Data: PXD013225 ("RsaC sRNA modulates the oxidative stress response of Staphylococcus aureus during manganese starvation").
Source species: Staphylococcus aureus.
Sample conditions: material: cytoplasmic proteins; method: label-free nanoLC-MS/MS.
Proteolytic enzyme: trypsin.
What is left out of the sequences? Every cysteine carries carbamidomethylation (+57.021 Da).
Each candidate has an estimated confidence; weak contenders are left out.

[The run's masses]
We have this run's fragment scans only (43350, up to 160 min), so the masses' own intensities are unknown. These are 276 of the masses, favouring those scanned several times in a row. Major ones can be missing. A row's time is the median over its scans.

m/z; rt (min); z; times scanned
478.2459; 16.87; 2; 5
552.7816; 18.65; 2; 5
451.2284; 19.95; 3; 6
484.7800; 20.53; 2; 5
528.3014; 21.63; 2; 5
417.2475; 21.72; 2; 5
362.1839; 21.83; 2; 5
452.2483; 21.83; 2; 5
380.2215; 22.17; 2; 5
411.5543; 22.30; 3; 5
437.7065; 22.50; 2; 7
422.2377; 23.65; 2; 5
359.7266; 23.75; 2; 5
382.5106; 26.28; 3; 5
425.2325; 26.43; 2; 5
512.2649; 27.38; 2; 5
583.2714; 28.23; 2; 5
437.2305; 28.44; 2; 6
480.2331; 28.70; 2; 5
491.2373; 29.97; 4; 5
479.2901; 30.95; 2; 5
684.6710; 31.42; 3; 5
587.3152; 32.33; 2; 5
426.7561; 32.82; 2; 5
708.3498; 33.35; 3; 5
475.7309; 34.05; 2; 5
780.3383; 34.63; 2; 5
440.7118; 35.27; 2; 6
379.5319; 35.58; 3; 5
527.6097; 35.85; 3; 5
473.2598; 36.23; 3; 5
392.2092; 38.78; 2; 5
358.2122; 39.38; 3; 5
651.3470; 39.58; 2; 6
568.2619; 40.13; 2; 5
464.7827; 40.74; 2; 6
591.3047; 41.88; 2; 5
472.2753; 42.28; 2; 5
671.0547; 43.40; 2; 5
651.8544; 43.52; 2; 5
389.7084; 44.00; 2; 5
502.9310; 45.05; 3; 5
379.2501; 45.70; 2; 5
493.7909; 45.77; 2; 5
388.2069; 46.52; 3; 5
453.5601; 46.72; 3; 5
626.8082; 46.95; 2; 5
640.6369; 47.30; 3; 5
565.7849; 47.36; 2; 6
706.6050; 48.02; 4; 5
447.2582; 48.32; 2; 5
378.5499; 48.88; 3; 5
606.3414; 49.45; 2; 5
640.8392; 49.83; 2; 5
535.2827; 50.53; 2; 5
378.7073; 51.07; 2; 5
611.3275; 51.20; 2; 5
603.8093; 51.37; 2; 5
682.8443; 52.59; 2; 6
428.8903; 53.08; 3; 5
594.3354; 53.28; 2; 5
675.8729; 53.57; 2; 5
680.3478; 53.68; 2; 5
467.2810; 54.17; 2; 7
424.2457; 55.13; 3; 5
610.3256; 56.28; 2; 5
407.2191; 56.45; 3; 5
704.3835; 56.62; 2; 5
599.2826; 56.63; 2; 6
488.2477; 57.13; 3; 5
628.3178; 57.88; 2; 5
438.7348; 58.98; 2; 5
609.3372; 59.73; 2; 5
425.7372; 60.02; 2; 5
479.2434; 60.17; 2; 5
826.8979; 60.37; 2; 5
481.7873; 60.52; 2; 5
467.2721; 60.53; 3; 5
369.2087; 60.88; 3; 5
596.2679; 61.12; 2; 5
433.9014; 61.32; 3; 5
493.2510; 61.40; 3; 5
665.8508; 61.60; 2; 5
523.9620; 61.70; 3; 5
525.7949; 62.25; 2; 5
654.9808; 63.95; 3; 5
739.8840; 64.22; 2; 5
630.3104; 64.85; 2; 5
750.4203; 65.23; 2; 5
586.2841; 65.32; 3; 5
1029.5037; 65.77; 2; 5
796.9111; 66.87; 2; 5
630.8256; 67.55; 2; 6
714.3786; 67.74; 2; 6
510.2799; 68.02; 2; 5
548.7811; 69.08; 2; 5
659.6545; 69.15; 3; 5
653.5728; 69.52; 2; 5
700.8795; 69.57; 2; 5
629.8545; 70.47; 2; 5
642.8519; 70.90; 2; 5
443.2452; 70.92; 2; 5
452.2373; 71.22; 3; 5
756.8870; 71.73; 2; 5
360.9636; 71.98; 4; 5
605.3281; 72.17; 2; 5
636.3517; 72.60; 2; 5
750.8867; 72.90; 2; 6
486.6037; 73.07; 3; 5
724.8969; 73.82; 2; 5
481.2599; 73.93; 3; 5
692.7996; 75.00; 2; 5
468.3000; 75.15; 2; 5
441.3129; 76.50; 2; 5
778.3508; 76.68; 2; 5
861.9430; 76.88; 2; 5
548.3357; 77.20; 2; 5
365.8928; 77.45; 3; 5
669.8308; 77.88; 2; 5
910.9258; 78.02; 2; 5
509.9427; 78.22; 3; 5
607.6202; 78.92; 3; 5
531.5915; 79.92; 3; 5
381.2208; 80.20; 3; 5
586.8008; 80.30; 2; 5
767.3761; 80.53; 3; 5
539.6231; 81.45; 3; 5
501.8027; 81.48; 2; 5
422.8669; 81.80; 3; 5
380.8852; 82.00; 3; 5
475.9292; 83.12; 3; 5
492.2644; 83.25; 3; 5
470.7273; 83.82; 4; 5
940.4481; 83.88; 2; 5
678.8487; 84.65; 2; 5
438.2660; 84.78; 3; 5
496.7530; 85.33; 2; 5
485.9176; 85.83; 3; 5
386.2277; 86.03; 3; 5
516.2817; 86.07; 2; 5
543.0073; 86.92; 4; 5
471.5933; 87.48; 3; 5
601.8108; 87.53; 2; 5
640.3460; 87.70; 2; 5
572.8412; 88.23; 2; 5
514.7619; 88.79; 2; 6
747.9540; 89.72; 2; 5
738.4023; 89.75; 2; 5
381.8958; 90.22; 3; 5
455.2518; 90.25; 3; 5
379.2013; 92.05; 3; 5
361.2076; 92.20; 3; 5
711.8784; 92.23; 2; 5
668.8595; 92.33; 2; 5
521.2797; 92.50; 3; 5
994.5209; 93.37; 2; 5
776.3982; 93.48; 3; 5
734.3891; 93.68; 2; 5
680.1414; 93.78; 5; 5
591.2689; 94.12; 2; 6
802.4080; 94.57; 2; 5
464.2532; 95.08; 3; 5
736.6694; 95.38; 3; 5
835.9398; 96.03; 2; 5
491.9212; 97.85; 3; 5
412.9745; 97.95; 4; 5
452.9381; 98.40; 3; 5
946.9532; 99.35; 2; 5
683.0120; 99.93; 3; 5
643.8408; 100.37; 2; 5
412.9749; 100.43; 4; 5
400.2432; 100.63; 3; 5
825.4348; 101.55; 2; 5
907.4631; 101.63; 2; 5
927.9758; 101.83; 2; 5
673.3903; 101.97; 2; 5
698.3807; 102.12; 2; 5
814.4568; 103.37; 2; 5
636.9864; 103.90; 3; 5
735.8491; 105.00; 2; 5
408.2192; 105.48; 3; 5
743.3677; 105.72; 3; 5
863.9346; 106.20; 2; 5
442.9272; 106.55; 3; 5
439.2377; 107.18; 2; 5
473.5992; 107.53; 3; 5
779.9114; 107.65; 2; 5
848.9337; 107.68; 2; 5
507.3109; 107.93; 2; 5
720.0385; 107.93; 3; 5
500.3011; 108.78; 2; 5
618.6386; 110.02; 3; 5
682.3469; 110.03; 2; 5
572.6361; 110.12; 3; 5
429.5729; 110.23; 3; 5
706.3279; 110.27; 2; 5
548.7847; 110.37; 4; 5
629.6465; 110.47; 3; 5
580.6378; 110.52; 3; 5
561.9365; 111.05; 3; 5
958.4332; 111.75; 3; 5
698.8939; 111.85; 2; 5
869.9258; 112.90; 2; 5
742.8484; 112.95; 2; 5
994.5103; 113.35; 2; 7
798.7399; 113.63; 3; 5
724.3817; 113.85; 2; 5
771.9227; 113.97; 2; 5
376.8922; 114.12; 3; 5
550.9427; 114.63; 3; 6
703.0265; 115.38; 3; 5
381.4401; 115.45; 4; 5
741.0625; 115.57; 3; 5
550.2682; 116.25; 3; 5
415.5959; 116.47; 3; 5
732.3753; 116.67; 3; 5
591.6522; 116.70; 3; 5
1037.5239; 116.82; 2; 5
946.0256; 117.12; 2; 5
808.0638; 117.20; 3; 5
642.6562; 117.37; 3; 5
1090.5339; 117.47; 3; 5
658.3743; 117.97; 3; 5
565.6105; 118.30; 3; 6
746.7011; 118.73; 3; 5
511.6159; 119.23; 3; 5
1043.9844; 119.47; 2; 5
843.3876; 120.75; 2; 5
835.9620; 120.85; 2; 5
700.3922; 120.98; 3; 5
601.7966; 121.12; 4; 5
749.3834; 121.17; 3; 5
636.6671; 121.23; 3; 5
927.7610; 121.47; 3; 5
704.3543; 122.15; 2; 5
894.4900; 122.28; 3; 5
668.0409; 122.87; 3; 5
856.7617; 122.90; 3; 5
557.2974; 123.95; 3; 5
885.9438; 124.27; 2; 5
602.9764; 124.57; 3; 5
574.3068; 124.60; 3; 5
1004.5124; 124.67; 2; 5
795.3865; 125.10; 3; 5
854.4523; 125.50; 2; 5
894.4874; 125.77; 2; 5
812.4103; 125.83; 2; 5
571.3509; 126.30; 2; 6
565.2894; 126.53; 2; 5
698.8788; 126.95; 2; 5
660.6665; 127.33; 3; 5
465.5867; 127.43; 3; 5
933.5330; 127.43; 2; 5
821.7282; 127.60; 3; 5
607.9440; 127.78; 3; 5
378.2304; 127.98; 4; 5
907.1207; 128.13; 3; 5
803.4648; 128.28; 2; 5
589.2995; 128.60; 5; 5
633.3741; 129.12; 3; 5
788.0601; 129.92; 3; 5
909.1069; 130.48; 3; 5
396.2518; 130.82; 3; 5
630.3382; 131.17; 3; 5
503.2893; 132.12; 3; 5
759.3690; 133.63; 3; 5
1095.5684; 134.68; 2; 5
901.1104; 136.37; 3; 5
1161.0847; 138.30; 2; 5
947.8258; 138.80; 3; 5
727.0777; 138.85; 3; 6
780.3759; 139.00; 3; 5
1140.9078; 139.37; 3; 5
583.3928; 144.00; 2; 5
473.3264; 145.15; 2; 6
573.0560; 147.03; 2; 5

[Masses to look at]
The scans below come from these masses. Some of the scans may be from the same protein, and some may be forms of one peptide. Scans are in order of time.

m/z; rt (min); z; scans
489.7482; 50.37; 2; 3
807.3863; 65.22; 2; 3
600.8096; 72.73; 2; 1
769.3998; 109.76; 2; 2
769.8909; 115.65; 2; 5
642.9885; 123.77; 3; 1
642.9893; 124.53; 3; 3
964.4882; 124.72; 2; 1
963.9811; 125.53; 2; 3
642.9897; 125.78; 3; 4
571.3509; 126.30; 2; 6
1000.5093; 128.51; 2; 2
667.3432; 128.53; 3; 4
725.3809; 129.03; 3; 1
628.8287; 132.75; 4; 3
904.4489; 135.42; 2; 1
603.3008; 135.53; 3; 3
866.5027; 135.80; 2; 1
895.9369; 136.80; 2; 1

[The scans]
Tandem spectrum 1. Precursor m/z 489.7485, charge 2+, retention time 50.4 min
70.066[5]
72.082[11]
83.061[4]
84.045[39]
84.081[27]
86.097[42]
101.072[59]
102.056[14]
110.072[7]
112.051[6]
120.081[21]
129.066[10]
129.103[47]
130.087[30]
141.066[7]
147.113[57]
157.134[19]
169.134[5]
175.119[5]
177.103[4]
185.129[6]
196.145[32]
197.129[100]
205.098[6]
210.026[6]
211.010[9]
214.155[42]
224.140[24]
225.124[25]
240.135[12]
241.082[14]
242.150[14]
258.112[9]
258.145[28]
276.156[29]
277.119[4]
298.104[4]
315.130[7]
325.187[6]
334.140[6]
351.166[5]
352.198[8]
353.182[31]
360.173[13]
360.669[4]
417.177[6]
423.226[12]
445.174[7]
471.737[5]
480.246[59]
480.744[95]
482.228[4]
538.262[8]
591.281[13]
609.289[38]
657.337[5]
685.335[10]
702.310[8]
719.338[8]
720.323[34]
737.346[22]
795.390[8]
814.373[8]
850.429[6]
Labelled peaks: 147.113 [y1], 276.156 [y2], 423.226 [y3], 480.246 [y4], 609.289 [y5], 737.346 [y6], 850.429 [y7], 242.150 [b2], 129.103 [y1-H2O], 130.087 [y1-NH3], 258.145 [y2-H2O], 591.281 [y5-H2O], 719.338 [y6-H2O], 720.323 [y6-NH3], 360.173 [y6-H2O 2+], 224.140 [b2-H2O], 225.124 [b2-NH3], 352.198 [b3-H2O], 353.182 [b3-NH3], 482.228 [b4-NH3], 538.262 [b5-H2O], 685.335 [b6-H2O], 814.373 [b7-H2O], 101.072 [a1], 214.155 [a2], 480.744 [precursor-H2O 2+], 177.103 [GF-CO internal], 205.098 [GF internal], 277.119 [FE internal], 315.130 [QEG internal], 334.140 [EGF internal], 84.045 [Imm-E-H2O], 84.081 [Imm-K-NH3], 86.097 [Imm-L/I], 102.056 [Imm-E], 120.081 [Imm-F]
Suggested sequence: QLQEGFEK
ID confidence: near certain, 99%
Other candidates: none in contention
From: D-alanine aminotransferase (dat, P63511)

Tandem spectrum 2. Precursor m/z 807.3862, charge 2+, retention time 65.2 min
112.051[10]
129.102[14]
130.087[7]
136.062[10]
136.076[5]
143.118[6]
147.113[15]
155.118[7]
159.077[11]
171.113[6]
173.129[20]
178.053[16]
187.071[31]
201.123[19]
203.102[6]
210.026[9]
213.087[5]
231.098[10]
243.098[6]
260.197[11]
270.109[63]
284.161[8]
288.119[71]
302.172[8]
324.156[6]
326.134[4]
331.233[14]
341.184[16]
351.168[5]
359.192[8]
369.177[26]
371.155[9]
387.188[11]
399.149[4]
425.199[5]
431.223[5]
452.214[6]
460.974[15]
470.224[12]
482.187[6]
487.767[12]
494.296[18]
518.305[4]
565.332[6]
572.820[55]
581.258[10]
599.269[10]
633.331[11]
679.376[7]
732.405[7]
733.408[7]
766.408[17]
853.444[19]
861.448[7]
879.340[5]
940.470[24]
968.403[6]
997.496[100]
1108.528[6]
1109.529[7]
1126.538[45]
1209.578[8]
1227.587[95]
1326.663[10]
Labelled peaks: 147.113 [y1], 260.197 [y2], 331.233 [y3], 494.296 [y4], 565.332 [y5], 679.376 [y6], 766.408 [y7], 853.444 [y8], 940.470 [y9], 997.496 [y10], 1126.538 [y11], 1227.587 [y12], 1326.663 [y13], 187.071 [b2], 288.119 [b3], 387.188 [b4], 129.102 [y1-H2O], 130.087 [y1-NH3], 1108.528 [y11-H2O], 1209.578 [y12-H2O], 270.109 [b3-H2O], 369.177 [b4-H2O], 470.224 [b5-H2O], 599.269 [b6-H2O], 159.077 [a2], 359.192 [a4], 173.129 [TV-CO internal], 201.123 [TV internal], 203.102 [ET-CO internal], 213.087 [ET-H2O internal], 231.098 [ET internal], 284.161 [TVT-H2O internal], 302.172 [TVT internal], 136.076 [Imm-Y], 1109.529 [y11-H2O isotope]
Suggested sequence: GETVTEGSSSNAYAIK
ID confidence: near certain, 99%
Other candidates: none in contention
From: D-alanine aminotransferase (dat, P63511)

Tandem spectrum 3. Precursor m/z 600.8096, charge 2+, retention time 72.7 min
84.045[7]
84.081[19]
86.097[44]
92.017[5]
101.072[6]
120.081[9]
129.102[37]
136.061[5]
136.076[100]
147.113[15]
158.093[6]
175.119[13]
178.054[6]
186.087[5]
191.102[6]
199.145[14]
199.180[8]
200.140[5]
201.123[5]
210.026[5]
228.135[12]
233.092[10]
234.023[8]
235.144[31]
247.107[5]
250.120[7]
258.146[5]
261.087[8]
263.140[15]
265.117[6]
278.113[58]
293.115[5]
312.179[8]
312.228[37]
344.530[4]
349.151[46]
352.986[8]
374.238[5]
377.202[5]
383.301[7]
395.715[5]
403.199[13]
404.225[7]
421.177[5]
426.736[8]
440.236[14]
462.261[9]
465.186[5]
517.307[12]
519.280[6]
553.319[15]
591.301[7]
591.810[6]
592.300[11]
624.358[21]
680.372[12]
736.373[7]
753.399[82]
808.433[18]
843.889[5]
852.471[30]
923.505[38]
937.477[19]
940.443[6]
Labelled peaks: 175.119 [y1], 312.179 [y2], 440.236 [y3], 553.319 [y4], 624.358 [y5], 753.399 [y6], 377.202 [y6 2+], 852.471 [y7], 426.736 [y7 2+], 923.505 [y8], 462.261 [y8 2+], 519.280 [y9 2+], 278.113 [b2], 349.151 [b3], 158.093 [y1-NH3], 736.373 [y6-NH3], 261.087 [b2-NH3], 250.120 [a2], 591.810 [precursor-H2O 2+], 592.300 [precursor-NH3 2+], 186.087 [NA internal], 84.045 [Imm-E-H2O], 86.097 [Imm-L/I], 101.072 [Imm-Q], 136.076 [Imm-Y]
Suggested sequence: YNAVEAIQHR
ID confidence: near certain, 99%
Other candidates: none in contention
From: D-alanine aminotransferase (dat, P63511)
Likely also present: VYEQYIQTR, 2+, precursor 600.31. Ions: 263.140 [b2], 404.225 [y3], 517.307 [y4], 680.372 [y5], 808.433 [y6], 937.477 [y7]

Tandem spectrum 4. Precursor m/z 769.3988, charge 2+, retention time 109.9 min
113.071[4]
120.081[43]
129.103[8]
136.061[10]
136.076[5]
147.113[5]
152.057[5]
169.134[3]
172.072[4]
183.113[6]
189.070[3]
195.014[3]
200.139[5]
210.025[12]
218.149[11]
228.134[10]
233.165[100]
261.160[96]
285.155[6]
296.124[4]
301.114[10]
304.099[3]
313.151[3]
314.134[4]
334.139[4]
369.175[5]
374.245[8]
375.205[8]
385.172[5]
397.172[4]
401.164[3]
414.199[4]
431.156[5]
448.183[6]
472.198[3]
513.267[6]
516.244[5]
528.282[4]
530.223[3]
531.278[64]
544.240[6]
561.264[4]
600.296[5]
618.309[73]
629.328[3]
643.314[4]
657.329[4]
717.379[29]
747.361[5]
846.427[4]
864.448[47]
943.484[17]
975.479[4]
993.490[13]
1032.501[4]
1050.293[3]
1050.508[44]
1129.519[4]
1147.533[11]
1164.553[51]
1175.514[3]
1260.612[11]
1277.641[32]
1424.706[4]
Labelled peaks: 147.113 [y1], 218.149 [y2], 531.278 [y5], 618.309 [y6], 717.379 [y7], 864.448 [y8], 993.490 [y9], 1050.508 [y10], 1164.553 [y11], 1277.641 [y12], 1424.706 [y13], 261.160 [b2], 374.245 [b3], 129.103 [y1-H2O], 200.139 [y2-H2O], 513.267 [y5-H2O], 600.296 [y6-H2O], 975.479 [y9-H2O], 1032.501 [y10-H2O], 1147.533 [y11-NH3], 1260.612 [y12-NH3], 528.282 [b5-NH3], 657.329 [b6-NH3], 233.165 [a2], 172.072 [NG internal], 228.134 [LN internal], 285.155 [LNG internal], 296.124 [PSE-H2O internal], 301.114 [NGE internal], 314.134 [PSE internal], 334.139 [GEF internal], 375.205 [FLN internal], 385.172 [PSEA internal], 401.164 [SPSE internal], 414.199 [LNGE internal], 448.183 [NGEF internal], 120.081 [Imm-F]
Suggested sequence: IFLNGEFVSPSEAK
ID confidence: near certain, 99%
Other candidates: none in contention
From: D-alanine aminotransferase (dat, P63511)

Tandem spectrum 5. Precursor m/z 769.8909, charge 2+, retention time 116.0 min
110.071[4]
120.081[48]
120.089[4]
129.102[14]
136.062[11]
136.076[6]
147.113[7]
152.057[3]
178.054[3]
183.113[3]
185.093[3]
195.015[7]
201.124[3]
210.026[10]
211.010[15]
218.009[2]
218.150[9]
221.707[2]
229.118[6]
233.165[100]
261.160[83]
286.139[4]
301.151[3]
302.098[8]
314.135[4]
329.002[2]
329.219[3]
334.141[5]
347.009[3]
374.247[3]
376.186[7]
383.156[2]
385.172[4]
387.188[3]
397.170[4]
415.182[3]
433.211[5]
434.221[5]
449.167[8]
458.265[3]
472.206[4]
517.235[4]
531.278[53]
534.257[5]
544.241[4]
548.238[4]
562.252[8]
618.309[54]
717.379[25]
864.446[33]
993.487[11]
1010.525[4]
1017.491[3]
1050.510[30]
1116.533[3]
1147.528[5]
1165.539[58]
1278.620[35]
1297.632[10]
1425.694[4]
Compared with scan 4, this peptide measures about 0.98 Da heavier. The peaks in common include that scan's y1, y2, y5, y6, y7, y8, y9 and y10. Shifted by that mass: that scan's y11 to 1165.539, y12 to 1278.620, y13 to 1425.694.
Labelled peaks: 147.113 [y1], 218.150 [y2], 434.221 [y4], 531.278 [y5], 618.309 [y6], 717.379 [y7], 864.446 [y8], 993.487 [y9], 1050.510 [y10], 1165.539 [y11], 1278.620 [y12], 1425.694 [y13], 261.160 [b2], 374.247 [b3], 129.102 [y1-H2O], 201.124 [y2-NH3], 1147.528 [y11-H2O], 233.165 [a2], 185.093 [SP internal], 229.118 [LN(+0.98) internal], 286.139 [LN(+0.98)G internal], 302.098 [N(+0.98)GE internal], 314.135 [PSE internal], 334.141 [GEF internal], 376.186 [FLN(+0.98) internal], 385.172 [PSEA internal], 415.182 [LN(+0.98)GE internal], 433.211 [FLN(+0.98)G internal], 449.167 [N(+0.98)GEF internal], 120.081 [Imm-F]
Suggested sequence: IFLN(+0.98)GEFVSPSEAK
ID confidence: near certain, 99%
Other candidates: none in contention
From: D-alanine aminotransferase (dat, P63511)

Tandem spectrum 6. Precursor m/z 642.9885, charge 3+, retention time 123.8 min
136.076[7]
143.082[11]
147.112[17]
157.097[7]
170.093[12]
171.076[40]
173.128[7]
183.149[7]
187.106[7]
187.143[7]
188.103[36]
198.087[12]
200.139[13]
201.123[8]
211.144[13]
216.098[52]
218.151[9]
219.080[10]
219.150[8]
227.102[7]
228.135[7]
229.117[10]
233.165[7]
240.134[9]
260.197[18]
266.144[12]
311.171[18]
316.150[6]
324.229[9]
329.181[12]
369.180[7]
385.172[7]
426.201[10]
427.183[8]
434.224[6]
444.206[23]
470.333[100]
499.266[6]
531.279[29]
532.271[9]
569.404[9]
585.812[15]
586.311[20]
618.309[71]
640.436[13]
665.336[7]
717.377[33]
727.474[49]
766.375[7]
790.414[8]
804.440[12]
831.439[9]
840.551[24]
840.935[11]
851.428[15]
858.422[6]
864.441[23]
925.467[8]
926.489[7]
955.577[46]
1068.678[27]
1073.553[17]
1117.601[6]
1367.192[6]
Relative to scan 5, the neutral mass is about 388.18 Da heavier. Shared peaks include scan 5's y1, y2, y4, y5, y6, y7 and y8.
Labelled peaks: 147.112 [y1], 218.151 [y2], 434.224 [y4], 531.279 [y5], 266.144 [y5 2+], 618.309 [y6], 717.377 [y7], 864.441 [y8], 200.139 [y2-H2O], 201.123 [y2-NH3], 329.181 [y3-H2O], 385.172 [PSEA internal]
Suggested sequence: MEKIFLN(+0.98)GEFVSPSEAK
ID confidence: very likely, 90%
Other candidates: none in contention
From: D-alanine aminotransferase (dat, P63511)

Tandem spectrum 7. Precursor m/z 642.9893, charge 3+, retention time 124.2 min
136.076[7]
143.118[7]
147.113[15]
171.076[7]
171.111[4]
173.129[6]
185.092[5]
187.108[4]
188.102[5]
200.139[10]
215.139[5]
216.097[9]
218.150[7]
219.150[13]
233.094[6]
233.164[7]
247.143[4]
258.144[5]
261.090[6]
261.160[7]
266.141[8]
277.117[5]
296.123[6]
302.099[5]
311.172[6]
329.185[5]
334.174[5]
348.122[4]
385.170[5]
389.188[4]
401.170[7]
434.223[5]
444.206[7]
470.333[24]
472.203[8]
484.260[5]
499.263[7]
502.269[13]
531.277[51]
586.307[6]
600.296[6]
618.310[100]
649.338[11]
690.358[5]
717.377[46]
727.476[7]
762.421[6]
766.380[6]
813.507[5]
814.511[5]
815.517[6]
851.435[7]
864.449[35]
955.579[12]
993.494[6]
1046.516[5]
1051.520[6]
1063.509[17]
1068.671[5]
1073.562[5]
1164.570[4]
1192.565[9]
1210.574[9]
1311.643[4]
The same precursor as scan 6 and at about the same time. Shared peaks include scan 6's y1, y2, y4, y5, y5 2+, y6, y7 and y8.
Labelled peaks: 147.113 [y1], 218.150 [y2], 434.223 [y4], 531.277 [y5], 266.141 [y5 2+], 618.310 [y6], 717.377 [y7], 864.449 [y8], 993.494 [y9], 261.090 [b2], 389.188 [b3], 502.269 [b4], 649.338 [b5], 762.421 [b6], 1063.509 [b9], 1210.574 [b10], 200.139 [y2-H2O], 329.185 [y3-H2O], 600.296 [y6-H2O], 484.260 [b4-H2O], 1192.565 [b10-H2O], 233.094 [a2], 185.092 [SP internal], 187.108 [VS internal], 219.150 [FV-CO internal], 233.164 [IF-CO internal], 247.143 [FV internal], 258.144 [EK internal], 261.160 [IF internal], 277.117 [EF internal], 302.099 [N(+0.98)GE internal], 334.174 [FVS internal], 385.170 [PSEA internal], 401.170 [SPSE internal]
Suggested sequence: MEKIFLN(+0.98)GEFVSPSEAK
ID confidence: very likely, 90%
Other candidates: none in contention
From: D-alanine aminotransferase (dat, P63511)

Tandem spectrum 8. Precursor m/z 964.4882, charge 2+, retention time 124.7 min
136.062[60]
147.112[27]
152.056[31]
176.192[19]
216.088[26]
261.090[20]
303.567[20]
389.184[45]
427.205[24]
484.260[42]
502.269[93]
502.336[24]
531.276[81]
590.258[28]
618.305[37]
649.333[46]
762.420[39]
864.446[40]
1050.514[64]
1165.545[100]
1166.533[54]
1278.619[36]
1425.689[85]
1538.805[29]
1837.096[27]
Labelled peaks: 147.112 [y1], 531.276 [y5], 618.305 [y6], 864.446 [y8], 1050.514 [y10], 1165.545 [y11], 1278.619 [y12], 1425.689 [y13], 261.090 [b2], 389.184 [b3], 502.269 [b4], 649.333 [b5], 762.420 [b6], 484.260 [b4-H2O], 502.336 [KIFL internal]
Suggested sequence: MEKIFLN(+0.98)GEFVSPSEAK with an M+1 precursor
ID confidence: very likely, 90%
Other candidates: none in contention
From: D-alanine aminotransferase (dat, P63511)

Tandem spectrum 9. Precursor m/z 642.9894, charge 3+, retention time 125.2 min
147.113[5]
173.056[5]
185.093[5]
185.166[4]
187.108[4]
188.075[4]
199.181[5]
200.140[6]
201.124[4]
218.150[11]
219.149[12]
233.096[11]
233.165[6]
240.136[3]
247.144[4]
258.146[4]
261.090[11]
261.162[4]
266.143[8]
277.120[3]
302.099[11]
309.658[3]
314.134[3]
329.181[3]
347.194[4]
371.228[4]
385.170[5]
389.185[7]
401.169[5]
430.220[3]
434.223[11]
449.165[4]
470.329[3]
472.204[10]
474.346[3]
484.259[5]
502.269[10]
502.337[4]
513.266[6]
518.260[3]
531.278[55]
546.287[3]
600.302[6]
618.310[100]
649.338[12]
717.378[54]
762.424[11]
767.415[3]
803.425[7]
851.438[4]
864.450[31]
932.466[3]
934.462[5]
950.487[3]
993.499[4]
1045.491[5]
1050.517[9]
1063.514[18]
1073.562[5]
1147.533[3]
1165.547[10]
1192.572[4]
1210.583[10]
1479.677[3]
Same precursor as scan 7. Shared peaks include scan 7's y2, y4, y5, y5 2+, y6, y7, y8 and y9.
Labelled peaks: 147.113 [y1], 218.150 [y2], 347.194 [y3], 434.223 [y4], 531.278 [y5], 266.143 [y5 2+], 618.310 [y6], 309.658 [y6 2+], 717.378 [y7], 864.450 [y8], 993.499 [y9], 1050.517 [y10], 1165.547 [y11], 261.090 [b2], 389.185 [b3], 502.269 [b4], 649.338 [b5], 762.424 [b6], 934.462 [b8], 1063.514 [b9], 1210.583 [b10], 200.140 [y2-H2O], 201.124 [y2-NH3], 329.181 [y3-H2O], 513.266 [y5-H2O], 600.302 [y6-H2O], 1147.533 [y11-H2O], 484.259 [b4-H2O], 430.220 [b7-H2O 2+], 1045.491 [b9-H2O], 1192.572 [b10-H2O], 233.096 [a2], 173.056 [N(+0.98)G internal], 185.093 [SP internal], 187.108 [VS internal], 219.149 [FV-CO internal], 233.165 [IF-CO internal], 240.136 [EK-H2O internal], 247.144 [FV internal], 258.146 [EK internal], 261.162 [IF internal], 277.120 [EF internal], 302.099 [N(+0.98)GE internal], 314.134 [PSE internal], 371.228 [EKI internal], 385.170 [PSEA internal], 401.169 [SPSE internal], 449.165 [N(+0.98)GEF internal], 502.337 [KIFL internal]
Suggested sequence: MEKIFLN(+0.98)GEFVSPSEAK
ID confidence: near certain, 99%
Other candidates: none in contention
From: D-alanine aminotransferase (dat, P63511)

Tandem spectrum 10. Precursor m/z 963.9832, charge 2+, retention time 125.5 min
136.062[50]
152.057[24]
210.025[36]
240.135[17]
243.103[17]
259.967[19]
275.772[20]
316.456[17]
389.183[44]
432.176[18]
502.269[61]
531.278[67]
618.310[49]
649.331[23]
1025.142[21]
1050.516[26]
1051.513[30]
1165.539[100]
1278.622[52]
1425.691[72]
The same neutral mass as scan 9, at another charge and at about the same time. Recurring here: scan 9's b3, b4, y5, y6, y10 and y11.
Labelled peaks: 531.278 [y5], 618.310 [y6], 1050.516 [y10], 1165.539 [y11], 1278.622 [y12], 1425.691 [y13], 389.183 [b3], 502.269 [b4], 1051.513 [y10 isotope]
Suggested sequence: MEKIFLN(+0.98)GEFVSPSEAK
ID confidence: very likely, 85%
Other candidates: another sequence or form - long shot, 15%
From: D-alanine aminotransferase (dat, P63511)

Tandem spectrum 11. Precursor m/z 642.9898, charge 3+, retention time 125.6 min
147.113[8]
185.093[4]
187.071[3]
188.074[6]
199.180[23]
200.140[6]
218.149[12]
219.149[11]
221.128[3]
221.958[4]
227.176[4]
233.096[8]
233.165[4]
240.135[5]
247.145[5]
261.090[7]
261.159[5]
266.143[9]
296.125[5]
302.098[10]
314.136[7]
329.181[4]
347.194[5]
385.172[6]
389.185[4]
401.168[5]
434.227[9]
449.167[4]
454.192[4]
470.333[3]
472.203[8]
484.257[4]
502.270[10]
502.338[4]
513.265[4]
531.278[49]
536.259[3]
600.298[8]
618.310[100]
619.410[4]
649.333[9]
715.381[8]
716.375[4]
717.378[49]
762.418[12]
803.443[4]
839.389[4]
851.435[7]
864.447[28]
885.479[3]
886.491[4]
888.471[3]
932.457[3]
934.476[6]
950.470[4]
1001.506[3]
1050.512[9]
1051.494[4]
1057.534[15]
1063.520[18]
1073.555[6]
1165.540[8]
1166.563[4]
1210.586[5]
Same precursor as scan 9 and at about the same time. Shared peaks include that scan's y4, y5, y5 2+, y6, y7, y8, y10 and y11.
Labelled peaks: 147.113 [y1], 218.149 [y2], 347.194 [y3], 434.227 [y4], 531.278 [y5], 266.143 [y5 2+], 618.310 [y6], 717.378 [y7], 864.447 [y8], 1050.512 [y10], 1165.540 [y11], 261.090 [b2], 389.185 [b3], 502.270 [b4], 649.333 [b5], 762.418 [b6], 934.476 [b8], 1063.520 [b9], 1210.586 [b10], 200.140 [y2-H2O], 329.181 [y3-H2O], 513.265 [y5-H2O], 600.298 [y6-H2O], 484.257 [b4-H2O], 233.096 [a2], 185.093 [SP internal], 187.071 [GE internal], 219.149 [FV-CO internal], 233.165 [IF-CO internal], 247.145 [FV internal], 261.159 [IF internal], 296.125 [PSE-H2O internal], 302.098 [N(+0.98)GE internal], 314.136 [PSE internal], 385.172 [PSEA internal], 401.168 [SPSE internal], 449.167 [N(+0.98)GEF internal], 502.338 [KIFL internal]
Suggested sequence: MEKIFLN(+0.98)GEFVSPSEAK
ID confidence: near certain, 98%
Other candidates: none in contention
From: D-alanine aminotransferase (dat, P63511)

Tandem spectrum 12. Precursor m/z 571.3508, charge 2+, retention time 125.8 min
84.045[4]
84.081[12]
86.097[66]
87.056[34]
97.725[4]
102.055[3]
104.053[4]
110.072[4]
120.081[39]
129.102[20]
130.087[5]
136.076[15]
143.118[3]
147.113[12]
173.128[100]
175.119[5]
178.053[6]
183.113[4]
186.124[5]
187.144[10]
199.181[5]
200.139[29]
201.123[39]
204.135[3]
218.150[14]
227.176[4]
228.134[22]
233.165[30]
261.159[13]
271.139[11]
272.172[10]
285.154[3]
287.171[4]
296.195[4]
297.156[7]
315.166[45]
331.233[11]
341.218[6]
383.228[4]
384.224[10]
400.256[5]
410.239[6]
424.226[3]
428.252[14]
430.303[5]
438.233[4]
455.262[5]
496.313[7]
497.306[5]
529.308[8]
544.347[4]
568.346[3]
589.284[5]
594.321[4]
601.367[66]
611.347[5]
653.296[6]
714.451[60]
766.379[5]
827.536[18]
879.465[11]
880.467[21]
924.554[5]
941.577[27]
Labelled peaks: 147.113 [y1], 218.150 [y2], 331.233 [y3], 430.303 [y4], 544.347 [y5], 601.367 [y6], 714.451 [y7], 827.536 [y8], 941.577 [y9], 201.123 [b2], 315.166 [b3], 428.252 [b4], 924.554 [b9], 129.102 [y1-H2O], 130.087 [y1-NH3], 200.139 [y2-H2O], 183.113 [b2-H2O], 297.156 [b3-H2O], 410.239 [b4-H2O], 173.128 [a2], 287.171 [a3], 400.256 [a4], 199.181 [LL-CO internal], 227.176 [LL internal], 228.134 [LN internal], 271.139 [GNV internal], 285.154 [LGN internal], 341.218 [LNL internal], 384.224 [LGNV internal], 84.081 [Imm-K-NH3], 86.097 [Imm-L/I], 87.056 [Imm-N]
Suggested sequence: SLNLLGNVLAK
ID confidence: near certain, 99%
Other candidates: none in contention
From: D-alanine aminotransferase (dat, P63511)

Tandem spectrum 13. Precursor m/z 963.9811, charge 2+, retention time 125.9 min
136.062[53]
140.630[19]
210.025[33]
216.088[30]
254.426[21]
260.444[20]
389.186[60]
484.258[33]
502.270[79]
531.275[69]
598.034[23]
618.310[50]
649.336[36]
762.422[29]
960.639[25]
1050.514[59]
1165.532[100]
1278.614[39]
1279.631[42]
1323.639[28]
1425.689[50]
Same neutral mass as scan 11, at another charge and at about the same time. The peaks in common include that scan's b3, b4, b5, b6, y5, y6, y10 and y11.
Labelled peaks: 531.275 [y5], 618.310 [y6], 1050.514 [y10], 1165.532 [y11], 1278.614 [y12], 1425.689 [y13], 389.186 [b3], 502.270 [b4], 649.336 [b5], 762.422 [b6], 484.258 [b4-H2O]
Suggested sequence: MEKIFLN(+0.98)GEFVSPSEAK
ID confidence: very likely, 90%
Other candidates: none in contention
From: D-alanine aminotransferase (dat, P63511)

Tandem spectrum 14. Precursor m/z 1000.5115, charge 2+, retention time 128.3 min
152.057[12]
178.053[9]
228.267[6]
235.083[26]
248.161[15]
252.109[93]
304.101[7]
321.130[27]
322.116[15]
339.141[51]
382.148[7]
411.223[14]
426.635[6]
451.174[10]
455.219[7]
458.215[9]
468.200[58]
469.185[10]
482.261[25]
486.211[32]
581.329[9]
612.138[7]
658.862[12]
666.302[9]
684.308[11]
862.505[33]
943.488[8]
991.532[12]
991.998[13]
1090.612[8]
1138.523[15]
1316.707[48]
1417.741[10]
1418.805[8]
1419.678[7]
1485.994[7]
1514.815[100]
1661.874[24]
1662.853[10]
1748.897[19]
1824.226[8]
Labelled peaks: 248.161 [y2], 411.223 [y3], 482.261 [y4], 581.329 [y5], 862.505 [y8], 991.532 [y9], 1090.612 [y10], 1316.707 [y12], 658.862 [y12 2+], 1417.741 [y13], 1514.815 [y14], 1661.874 [y15], 1748.897 [y16], 943.488 [y17 2+], 252.109 [b2], 339.141 [b3], 486.211 [b4], 684.308 [b6], 1138.523 [b10], 1419.678 [b13], 235.083 [b2-NH3], 321.130 [b3-H2O], 322.116 [b3-NH3], 468.200 [b4-H2O], 469.185 [b4-NH3], 666.302 [b6-H2O], 458.215 [a4], 991.998 [precursor-NH3 2+]
Suggested sequence: NHSFPTPEVEPAIVAYTK
ID confidence: near certain, 99%
Other candidates: none in contention
From: D-alanine aminotransferase (dat, P63511)

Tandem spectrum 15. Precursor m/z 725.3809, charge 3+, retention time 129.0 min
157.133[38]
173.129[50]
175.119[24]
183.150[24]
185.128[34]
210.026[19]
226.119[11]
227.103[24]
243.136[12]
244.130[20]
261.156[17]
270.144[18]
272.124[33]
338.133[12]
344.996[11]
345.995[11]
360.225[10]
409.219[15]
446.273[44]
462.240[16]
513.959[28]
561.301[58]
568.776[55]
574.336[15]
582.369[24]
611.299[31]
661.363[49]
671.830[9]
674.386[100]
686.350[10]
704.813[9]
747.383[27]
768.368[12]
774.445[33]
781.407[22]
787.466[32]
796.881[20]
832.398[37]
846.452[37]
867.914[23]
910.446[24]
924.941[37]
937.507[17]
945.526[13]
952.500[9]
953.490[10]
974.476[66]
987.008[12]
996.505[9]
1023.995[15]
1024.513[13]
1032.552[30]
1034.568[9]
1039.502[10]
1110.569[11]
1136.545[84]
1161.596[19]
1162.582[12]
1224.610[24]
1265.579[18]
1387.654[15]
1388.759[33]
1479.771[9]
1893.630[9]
Labelled peaks: 175.119 [y1], 446.273 [y4], 561.301 [y5], 674.386 [y6], 787.466 [y7], 1388.759 [y12], 272.124 [b3], 996.505 [b9], 1110.569 [b10], 1224.610 [b11], 1387.654 [b12], 1161.596 [y10-NH3], 768.368 [b7-H2O], 244.130 [a3]
Suggested sequence: DGVIYTHPINNYILN(+0.98)GITR
ID confidence: near certain, 99%
Other candidates: none in contention
From: D-alanine aminotransferase (dat, P63511)

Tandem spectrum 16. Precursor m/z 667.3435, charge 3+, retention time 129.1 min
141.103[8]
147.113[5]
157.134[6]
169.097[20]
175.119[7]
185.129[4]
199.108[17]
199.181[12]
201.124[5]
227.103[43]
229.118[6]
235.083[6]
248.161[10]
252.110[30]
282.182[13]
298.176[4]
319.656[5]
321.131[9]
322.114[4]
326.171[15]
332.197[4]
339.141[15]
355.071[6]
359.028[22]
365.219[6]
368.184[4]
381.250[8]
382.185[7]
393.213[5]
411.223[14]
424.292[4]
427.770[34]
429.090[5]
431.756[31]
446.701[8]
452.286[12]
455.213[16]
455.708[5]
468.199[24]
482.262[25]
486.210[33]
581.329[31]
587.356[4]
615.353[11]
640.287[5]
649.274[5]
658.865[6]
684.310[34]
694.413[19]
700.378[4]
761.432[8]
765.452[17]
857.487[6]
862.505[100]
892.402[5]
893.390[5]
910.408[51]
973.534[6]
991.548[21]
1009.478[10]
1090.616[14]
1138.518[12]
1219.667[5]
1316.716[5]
The same neutral mass as scan 14, at another charge. Recurring here: scan 14's y3, y4, y5, y8, y9, y10, y12 and y12 2+.
Labelled peaks: 147.113 [y1], 248.161 [y2], 411.223 [y3], 482.262 [y4], 581.329 [y5], 694.413 [y6], 765.452 [y7], 862.505 [y8], 431.756 [y8 2+], 991.548 [y9], 1090.616 [y10], 1219.667 [y11], 1316.716 [y12], 658.865 [y12 2+], 252.110 [b2], 339.141 [b3], 486.210 [b4], 684.310 [b6], 910.408 [b8], 455.708 [b8 2+], 1009.478 [b9], 1138.518 [b10], 393.213 [y3-H2O], 973.534 [y9-H2O], 700.378 [y13-H2O 2+], 235.083 [b2-NH3], 321.131 [b3-H2O], 322.114 [b3-NH3], 468.199 [b4-H2O], 892.402 [b8-H2O], 446.701 [b8-H2O 2+], 141.103 [PA-CO internal], 157.134 [AI-CO internal], 169.097 [PA internal], 185.129 [AI internal], 199.108 [PT internal], 201.124 [EV-CO internal], 227.103 [PE internal], 229.118 [EV internal], 282.182 [PAI internal], 326.171 [PEV internal], 381.250 [PAIV internal], 452.286 [PAIVA internal], 455.213 [PEVE internal], 615.353 [PAIVAY internal]
Suggested sequence: NHSFPTPEVEPAIVAYTK
ID confidence: near certain, 99%
Other candidates: none in contention
From: D-alanine aminotransferase (dat, P63511)

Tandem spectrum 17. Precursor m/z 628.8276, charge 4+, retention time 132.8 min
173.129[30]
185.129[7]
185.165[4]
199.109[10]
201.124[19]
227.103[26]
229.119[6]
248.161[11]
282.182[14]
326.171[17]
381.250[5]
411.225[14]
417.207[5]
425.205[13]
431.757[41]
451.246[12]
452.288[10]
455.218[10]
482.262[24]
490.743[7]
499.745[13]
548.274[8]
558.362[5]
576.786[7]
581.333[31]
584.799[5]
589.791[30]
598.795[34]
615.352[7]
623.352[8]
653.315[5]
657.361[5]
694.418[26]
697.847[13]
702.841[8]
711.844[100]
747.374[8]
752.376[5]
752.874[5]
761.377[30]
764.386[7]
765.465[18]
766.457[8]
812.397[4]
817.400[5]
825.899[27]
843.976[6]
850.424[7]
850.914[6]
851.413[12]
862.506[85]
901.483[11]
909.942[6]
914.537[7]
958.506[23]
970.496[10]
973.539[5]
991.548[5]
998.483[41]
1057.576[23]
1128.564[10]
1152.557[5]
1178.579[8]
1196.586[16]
Against scan 16, the neutral mass is about 512.27 Da heavier. Recurring here: that scan's y2, y3, y4, y5, y6, y8, y8 2+ and y9. Shifted by that mass, divided by the ion's charge: scan 16's b2 to 764.386 (b7 here), b3 to 851.413 (b8 here), b4 to 998.483 (b9 here), b6 to 1196.586 (b11 here), b8 2+ to 711.844 (b13 2+ here).
Labelled peaks: 248.161 [y2], 411.225 [y3], 482.262 [y4], 581.333 [y5], 694.418 [y6], 862.506 [y8], 431.757 [y8 2+], 991.548 [y9], 764.386 [b7], 851.413 [b8], 998.483 [b9], 499.745 [b9 2+], 548.274 [b10 2+], 1196.586 [b11], 598.795 [b11 2+], 711.844 [b13 2+], 761.377 [b14 2+], 825.899 [b15 2+], 909.942 [b17 2+], 973.539 [y9-H2O], 417.207 [b8-H2O 2+], 490.743 [b9-H2O 2+], 589.791 [b11-H2O 2+], 702.841 [b13-H2O 2+], 752.376 [b14-H2O 2+], 752.874 [b14-NH3 2+], 185.129 [AI internal], 199.109 [PT internal], 201.124 [EV-CO internal], 227.103 [PE internal], 229.119 [EV internal], 282.182 [PAI internal], 326.171 [PEV internal], 381.250 [PAIV internal], 425.205 [PTPE internal], 452.288 [PAIVA internal], 455.218 [PEVE internal], 615.352 [PAIVAY internal], 653.315 [PTPEVE internal]
Suggested sequence: GVAERNHSFPTPEVEPAIVAYTK
ID confidence: near certain, 99%
Other candidates: none in contention
From: D-alanine aminotransferase (dat, P63511)

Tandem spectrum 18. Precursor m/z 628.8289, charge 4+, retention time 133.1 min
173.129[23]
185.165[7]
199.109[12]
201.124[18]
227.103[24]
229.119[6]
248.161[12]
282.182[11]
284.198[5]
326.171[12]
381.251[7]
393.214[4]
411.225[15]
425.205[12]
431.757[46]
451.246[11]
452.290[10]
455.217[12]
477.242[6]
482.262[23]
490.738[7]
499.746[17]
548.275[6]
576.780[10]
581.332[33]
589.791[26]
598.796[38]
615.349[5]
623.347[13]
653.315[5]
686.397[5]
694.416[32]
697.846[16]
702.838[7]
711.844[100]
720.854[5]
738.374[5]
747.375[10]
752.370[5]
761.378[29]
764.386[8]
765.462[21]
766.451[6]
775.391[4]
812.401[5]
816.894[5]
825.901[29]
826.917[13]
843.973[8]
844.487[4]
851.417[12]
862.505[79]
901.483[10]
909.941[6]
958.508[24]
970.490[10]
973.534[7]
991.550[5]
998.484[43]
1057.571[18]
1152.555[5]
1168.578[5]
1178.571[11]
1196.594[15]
The same precursor as scan 17 and at about the same time. Recurring here: scan 17's y2, y3, y4, y5, y6, y8, y8 2+ and y9.
Labelled peaks: 248.161 [y2], 411.225 [y3], 482.262 [y4], 581.332 [y5], 694.416 [y6], 862.505 [y8], 431.757 [y8 2+], 991.550 [y9], 764.386 [b7], 851.417 [b8], 998.484 [b9], 499.746 [b9 2+], 548.275 [b10 2+], 1196.594 [b11], 598.796 [b11 2+], 711.844 [b13 2+], 761.378 [b14 2+], 825.901 [b15 2+], 909.941 [b17 2+], 393.214 [y3-H2O], 973.534 [y9-H2O], 490.738 [b9-H2O 2+], 1178.571 [b11-H2O], 589.791 [b11-H2O 2+], 702.838 [b13-H2O 2+], 752.370 [b14-H2O 2+], 816.894 [b15-H2O 2+], 970.490 [a9], 199.109 [PT internal], 201.124 [EV-CO internal], 227.103 [PE internal], 229.119 [EV internal], 282.182 [PAI internal], 284.198 [AIV internal], 326.171 [PEV internal], 381.251 [PAIV internal], 425.205 [PTPE internal], 452.290 [PAIVA internal], 455.217 [PEVE internal], 615.349 [PAIVAY internal], 653.315 [PTPEVE internal]
Suggested sequence: GVAERNHSFPTPEVEPAIVAYTK
ID confidence: near certain, 99%
Other candidates: none in contention
From: D-alanine aminotransferase (dat, P63511)

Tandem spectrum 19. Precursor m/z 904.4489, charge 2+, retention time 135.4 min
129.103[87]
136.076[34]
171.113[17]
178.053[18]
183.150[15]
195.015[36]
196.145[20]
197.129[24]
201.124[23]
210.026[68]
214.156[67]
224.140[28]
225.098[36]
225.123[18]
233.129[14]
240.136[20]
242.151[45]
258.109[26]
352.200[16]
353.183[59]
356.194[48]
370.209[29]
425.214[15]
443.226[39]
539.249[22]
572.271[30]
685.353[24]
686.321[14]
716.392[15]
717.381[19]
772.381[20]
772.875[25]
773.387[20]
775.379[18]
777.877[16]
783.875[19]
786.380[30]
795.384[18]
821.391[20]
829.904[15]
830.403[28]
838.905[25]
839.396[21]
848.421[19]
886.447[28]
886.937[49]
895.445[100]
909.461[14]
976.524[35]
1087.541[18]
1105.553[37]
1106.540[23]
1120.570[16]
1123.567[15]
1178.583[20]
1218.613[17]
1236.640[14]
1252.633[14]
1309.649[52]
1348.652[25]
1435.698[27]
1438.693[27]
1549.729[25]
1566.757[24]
Against scan 1, this peptide measures about 829.40 Da heavier. Shared peaks include that scan's b2. Moved by the same mass: scan 1's y1 to 976.524 (y8 here), y2 to 1105.553 (y9 here), y3 to 1252.633 (y10 here), y4 to 1309.649 (y11 here), y5 to 1438.693 (y12 here).
Labelled peaks: 356.194 [y3], 443.226 [y4], 572.271 [y5], 685.353 [y6], 848.421 [y7], 976.524 [y8], 1105.553 [y9], 1252.633 [y10], 1309.649 [y11], 1438.693 [y12], 1566.757 [y13], 783.875 [y13 2+], 242.151 [b2], 370.209 [b3], 1123.567 [b9], 1236.640 [b10], 795.384 [b13 2+], 838.905 [b14 2+], 201.124 [y2-H2O], 425.214 [y4-H2O], 830.403 [y7-H2O], 1087.541 [y9-H2O], 1549.729 [y13-NH3], 775.379 [y13-NH3 2+], 224.140 [b2-H2O], 225.123 [b2-NH3], 352.200 [b3-H2O], 353.183 [b3-NH3], 539.249 [b5-NH3], 686.321 [b6-NH3], 1106.540 [b9-NH3], 1218.613 [b10-H2O], 1348.652 [b11-NH3], 1435.698 [b12-NH3], 786.380 [b13-H2O 2+], 829.904 [b14-H2O 2+], 214.156 [a2], 895.445 [precursor-H2O 2+], 225.098 [SH internal], 258.109 [QE internal], 136.076 [Imm-Y]
Suggested sequence: QLQEGFEKYIESHSI
ID confidence: near certain, 99%
Other candidates: none in contention
From: D-alanine aminotransferase (dat, P63511)

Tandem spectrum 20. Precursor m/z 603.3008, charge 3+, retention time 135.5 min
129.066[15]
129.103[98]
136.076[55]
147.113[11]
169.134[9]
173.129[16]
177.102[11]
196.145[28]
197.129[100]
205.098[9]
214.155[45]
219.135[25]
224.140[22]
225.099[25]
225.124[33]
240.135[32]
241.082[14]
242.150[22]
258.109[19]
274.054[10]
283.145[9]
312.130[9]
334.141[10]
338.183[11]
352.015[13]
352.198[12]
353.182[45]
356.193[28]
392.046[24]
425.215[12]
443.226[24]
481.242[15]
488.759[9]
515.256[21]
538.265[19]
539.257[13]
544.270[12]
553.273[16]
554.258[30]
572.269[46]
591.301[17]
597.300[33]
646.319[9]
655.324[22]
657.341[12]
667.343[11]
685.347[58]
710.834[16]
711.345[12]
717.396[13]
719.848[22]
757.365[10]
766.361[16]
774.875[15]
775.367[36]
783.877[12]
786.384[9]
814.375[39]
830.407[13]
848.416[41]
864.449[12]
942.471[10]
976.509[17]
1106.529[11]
Same neutral mass as scan 19, in a different charge state and at about the same time. The peaks in common include that scan's b2, y3, y4, y5, y6, y7, y8 and y13 2+.
Labelled peaks: 219.135 [y2], 356.193 [y3], 443.226 [y4], 572.269 [y5], 685.347 [y6], 848.416 [y7], 976.509 [y8], 488.759 [y8 2+], 655.324 [y11 2+], 719.848 [y12 2+], 783.877 [y13 2+], 242.150 [b2], 338.183 [y3-H2O], 425.215 [y4-H2O], 554.258 [y5-H2O], 667.343 [y6-H2O], 830.407 [y7-H2O], 544.270 [y9-H2O 2+], 646.319 [y11-H2O 2+], 710.834 [y12-H2O 2+], 774.875 [y13-H2O 2+], 775.367 [y13-NH3 2+], 224.140 [b2-H2O], 225.124 [b2-NH3], 352.198 [b3-H2O], 353.182 [b3-NH3], 481.242 [b4-H2O], 538.265 [b5-H2O], 814.375 [b7-H2O], 942.471 [b8-H2O], 786.384 [b13-H2O 2+], 214.155 [a2], 597.300 [precursor-H2O 3+], 177.102 [GF-CO internal], 205.098 [GF internal], 225.099 [SH internal], 258.109 [QE internal], 312.130 [SHS internal], 334.141 [EGF internal], 136.076 [Imm-Y]
Suggested sequence: QLQEGFEKYIESHSI
ID confidence: near certain, 99%
Other candidates: none in contention
From: D-alanine aminotransferase (dat, P63511)

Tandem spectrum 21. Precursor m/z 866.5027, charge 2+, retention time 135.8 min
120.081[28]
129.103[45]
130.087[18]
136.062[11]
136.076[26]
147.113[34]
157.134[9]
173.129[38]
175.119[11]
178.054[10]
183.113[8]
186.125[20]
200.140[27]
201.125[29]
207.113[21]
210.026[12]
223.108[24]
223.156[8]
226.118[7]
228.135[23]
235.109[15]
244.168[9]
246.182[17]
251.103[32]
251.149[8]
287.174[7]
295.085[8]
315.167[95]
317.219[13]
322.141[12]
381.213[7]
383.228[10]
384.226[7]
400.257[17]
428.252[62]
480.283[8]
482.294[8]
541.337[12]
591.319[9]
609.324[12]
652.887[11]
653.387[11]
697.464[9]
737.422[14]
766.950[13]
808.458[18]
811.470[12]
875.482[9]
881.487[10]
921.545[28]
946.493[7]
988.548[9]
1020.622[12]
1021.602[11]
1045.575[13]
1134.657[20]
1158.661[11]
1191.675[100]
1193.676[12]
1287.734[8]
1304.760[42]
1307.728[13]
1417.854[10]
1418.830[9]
Against scan 12, this peptide measures about 590.30 Da heavier. The peaks in common include that scan's b2, b3, b4 and y1. Shifted by that mass: that scan's y2 to 808.458 (y7 here), y3 to 921.545 (y8 here), y4 to 1020.622 (y9 here), y5 to 1134.657 (y10 here), y6 to 1191.675 (y11 here).
Labelled peaks: 147.113 [y1], 246.182 [y2], 317.219 [y3], 480.283 [y4], 609.324 [y5], 737.422 [y6], 808.458 [y7], 921.545 [y8], 1020.622 [y9], 1134.657 [y10], 1191.675 [y11], 1304.760 [y12], 652.887 [y12 2+], 1417.854 [y13], 201.125 [b2], 315.167 [b3], 428.252 [b4], 541.337 [b5], 811.470 [b8], 129.103 [y1-H2O], 130.087 [y1-NH3], 591.319 [y5-H2O], 1287.734 [y12-NH3], 183.113 [b2-H2O], 173.129 [a2], 287.174 [a3], 400.257 [a4], 200.140 [AK internal], 207.113 [YA-CO internal], 228.135 [LN internal], 235.109 [YA internal], 384.226 [LGNV internal], 136.076 [Imm-Y], 653.387 [y12 2+ isotope]
Suggested sequence: SLNLLGNVLAKEYAVK
ID confidence: near certain, 99%
Other candidates: none in contention
From: D-alanine aminotransferase (dat, P63511)

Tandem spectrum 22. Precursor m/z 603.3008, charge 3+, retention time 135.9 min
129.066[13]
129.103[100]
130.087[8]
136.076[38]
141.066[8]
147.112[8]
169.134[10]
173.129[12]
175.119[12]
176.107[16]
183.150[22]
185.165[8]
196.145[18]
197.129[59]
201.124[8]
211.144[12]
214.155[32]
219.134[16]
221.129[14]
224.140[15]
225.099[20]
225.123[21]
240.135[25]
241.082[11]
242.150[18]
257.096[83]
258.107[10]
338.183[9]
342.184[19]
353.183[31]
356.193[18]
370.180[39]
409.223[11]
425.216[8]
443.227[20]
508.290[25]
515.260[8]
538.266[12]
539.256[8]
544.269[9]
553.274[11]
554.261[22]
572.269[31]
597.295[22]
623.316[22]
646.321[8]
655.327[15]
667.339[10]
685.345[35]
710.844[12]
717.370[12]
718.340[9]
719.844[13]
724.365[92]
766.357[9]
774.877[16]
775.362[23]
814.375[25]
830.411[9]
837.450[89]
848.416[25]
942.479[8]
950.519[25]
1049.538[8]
The same precursor as scan 20 and at about the same time. The peaks in common include that scan's y2, y3, y4, y5, y6, y7, y11 2+ and y12 2+.
Labelled peaks: 219.134 [y2], 356.193 [y3], 443.227 [y4], 572.269 [y5], 685.345 [y6], 848.416 [y7], 553.274 [y9 2+], 655.327 [y11 2+], 719.844 [y12 2+], 242.150 [b2], 201.124 [y2-H2O], 338.183 [y3-H2O], 425.216 [y4-H2O], 554.261 [y5-H2O], 667.339 [y6-H2O], 830.411 [y7-H2O], 544.269 [y9-H2O 2+], 646.321 [y11-H2O 2+], 710.844 [y12-H2O 2+], 774.877 [y13-H2O 2+], 775.362 [y13-NH3 2+], 224.140 [b2-H2O], 225.123 [b2-NH3], 353.183 [b3-NH3], 538.266 [b5-H2O], 539.256 [b5-NH3], 814.375 [b7-H2O], 942.479 [b8-H2O], 718.340 [b12-NH3 2+], 214.155 [a2], 597.295 [precursor-H2O 3+], 225.099 [SH internal], 258.107 [QE internal], 136.076 [Imm-Y]
Suggested sequence: QLQEGFEKYIESHSI
ID confidence: near certain, 99%
Other candidates: none in contention
From: D-alanine aminotransferase (dat, P63511)

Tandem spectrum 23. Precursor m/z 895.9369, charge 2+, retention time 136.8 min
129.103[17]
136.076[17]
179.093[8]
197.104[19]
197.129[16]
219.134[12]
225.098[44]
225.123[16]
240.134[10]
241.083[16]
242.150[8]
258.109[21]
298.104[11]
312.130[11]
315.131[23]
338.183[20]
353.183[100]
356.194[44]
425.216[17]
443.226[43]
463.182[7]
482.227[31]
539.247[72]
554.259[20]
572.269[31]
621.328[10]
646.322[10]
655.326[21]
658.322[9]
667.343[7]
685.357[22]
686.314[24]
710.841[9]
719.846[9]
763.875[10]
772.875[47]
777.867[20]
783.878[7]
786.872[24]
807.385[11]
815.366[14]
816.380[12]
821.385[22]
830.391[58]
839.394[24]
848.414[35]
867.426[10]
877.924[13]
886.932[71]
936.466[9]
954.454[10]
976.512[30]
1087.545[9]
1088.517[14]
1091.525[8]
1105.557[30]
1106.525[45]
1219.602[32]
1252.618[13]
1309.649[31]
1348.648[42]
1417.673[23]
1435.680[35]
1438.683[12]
Relative to scan 20, the neutral mass is about 17.02 Da lighter. The peaks in common include that scan's y4, y5, y6, y7, y8, y11 2+, y12 2+ and y13 2+. Moved by the same mass: that scan's b2 to 225.123.
Labelled peaks: 219.134 [y2], 356.194 [y3], 443.226 [y4], 572.269 [y5], 685.357 [y6], 848.414 [y7], 976.512 [y8], 1105.557 [y9], 1252.618 [y10], 1309.649 [y11], 655.326 [y11 2+], 1438.683 [y12], 719.846 [y12 2+], 783.878 [y13 2+], 225.123 [b2], 353.183 [b3], 482.227 [b4], 539.247 [b5], 686.314 [b6], 815.366 [b7], 1106.525 [b9], 1219.602 [b10], 1348.648 [b11], 1435.680 [b12], 786.872 [b13 2+], 830.391 [b14 2+], 338.183 [y3-H2O], 425.216 [y4-H2O], 554.259 [y5-H2O], 667.343 [y6-H2O], 1087.545 [y9-H2O], 646.322 [y11-H2O 2+], 710.841 [y12-H2O 2+], 1088.517 [b9-H2O], 1417.673 [b12-H2O], 777.867 [b13-H2O 2+], 821.385 [b14-H2O 2+], 197.129 [a2], 658.322 [a6], 886.932 [precursor-H2O 2+], 197.104 [SH-CO internal], 225.098 [SH internal], 242.150 [LQ internal], 258.109 [QE internal], 312.130 [SHS internal], 315.131 [QEG internal], 463.182 [EGFE internal], 136.076 [Imm-Y]
Suggested sequence: (-17.03)-QLQEGFEKYIESHSI
ID confidence: near certain, 99%
Other candidates: none in contention
From: D-alanine aminotransferase (dat, P63511)

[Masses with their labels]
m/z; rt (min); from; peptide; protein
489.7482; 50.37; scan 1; QLQEGFEK; dat
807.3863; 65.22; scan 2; GETVTEGSSSNAYAIK; dat
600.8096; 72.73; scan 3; YNAVEAIQHR; dat
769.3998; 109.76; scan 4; IFLNGEFVSPSEAK; dat
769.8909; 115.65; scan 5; IFLN(+0.98)GEFVSPSEAK; dat
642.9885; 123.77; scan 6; MEKIFLN(+0.98)GEFVSPSEAK; dat
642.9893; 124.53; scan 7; MEKIFLN(+0.98)GEFVSPSEAK; dat
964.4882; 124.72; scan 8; MEKIFLN(+0.98)GEFVSPSEAK with an M+1 precursor; dat
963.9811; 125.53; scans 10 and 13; MEKIFLN(+0.98)GEFVSPSEAK; dat
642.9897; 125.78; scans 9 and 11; MEKIFLN(+0.98)GEFVSPSEAK; dat
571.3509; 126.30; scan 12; SLNLLGNVLAK; dat
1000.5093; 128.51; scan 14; NHSFPTPEVEPAIVAYTK; dat
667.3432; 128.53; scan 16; NHSFPTPEVEPAIVAYTK; dat
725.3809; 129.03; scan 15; DGVIYTHPINNYILN(+0.98)GITR; dat
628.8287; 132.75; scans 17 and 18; GVAERNHSFPTPEVEPAIVAYTK; dat
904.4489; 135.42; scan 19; QLQEGFEKYIESHSI; dat
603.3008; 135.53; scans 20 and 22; QLQEGFEKYIESHSI; dat
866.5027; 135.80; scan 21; SLNLLGNVLAKEYAVK; dat
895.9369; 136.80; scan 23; (-17.03)-QLQEGFEKYIESHSI; dat

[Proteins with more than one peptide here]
- Scans 1, 2, 3, 4, 5, 6, 7, 8, 9, 10, 11, 12, 13, 14, 15, 16, 17, 18, 19, 20, 21, 22 and 23: 11 peptides of D-alanine aminotransferase (dat, P63511). These scans cover residues 1-17, 95-117, 147-207 and 268-282 of its 282 residues.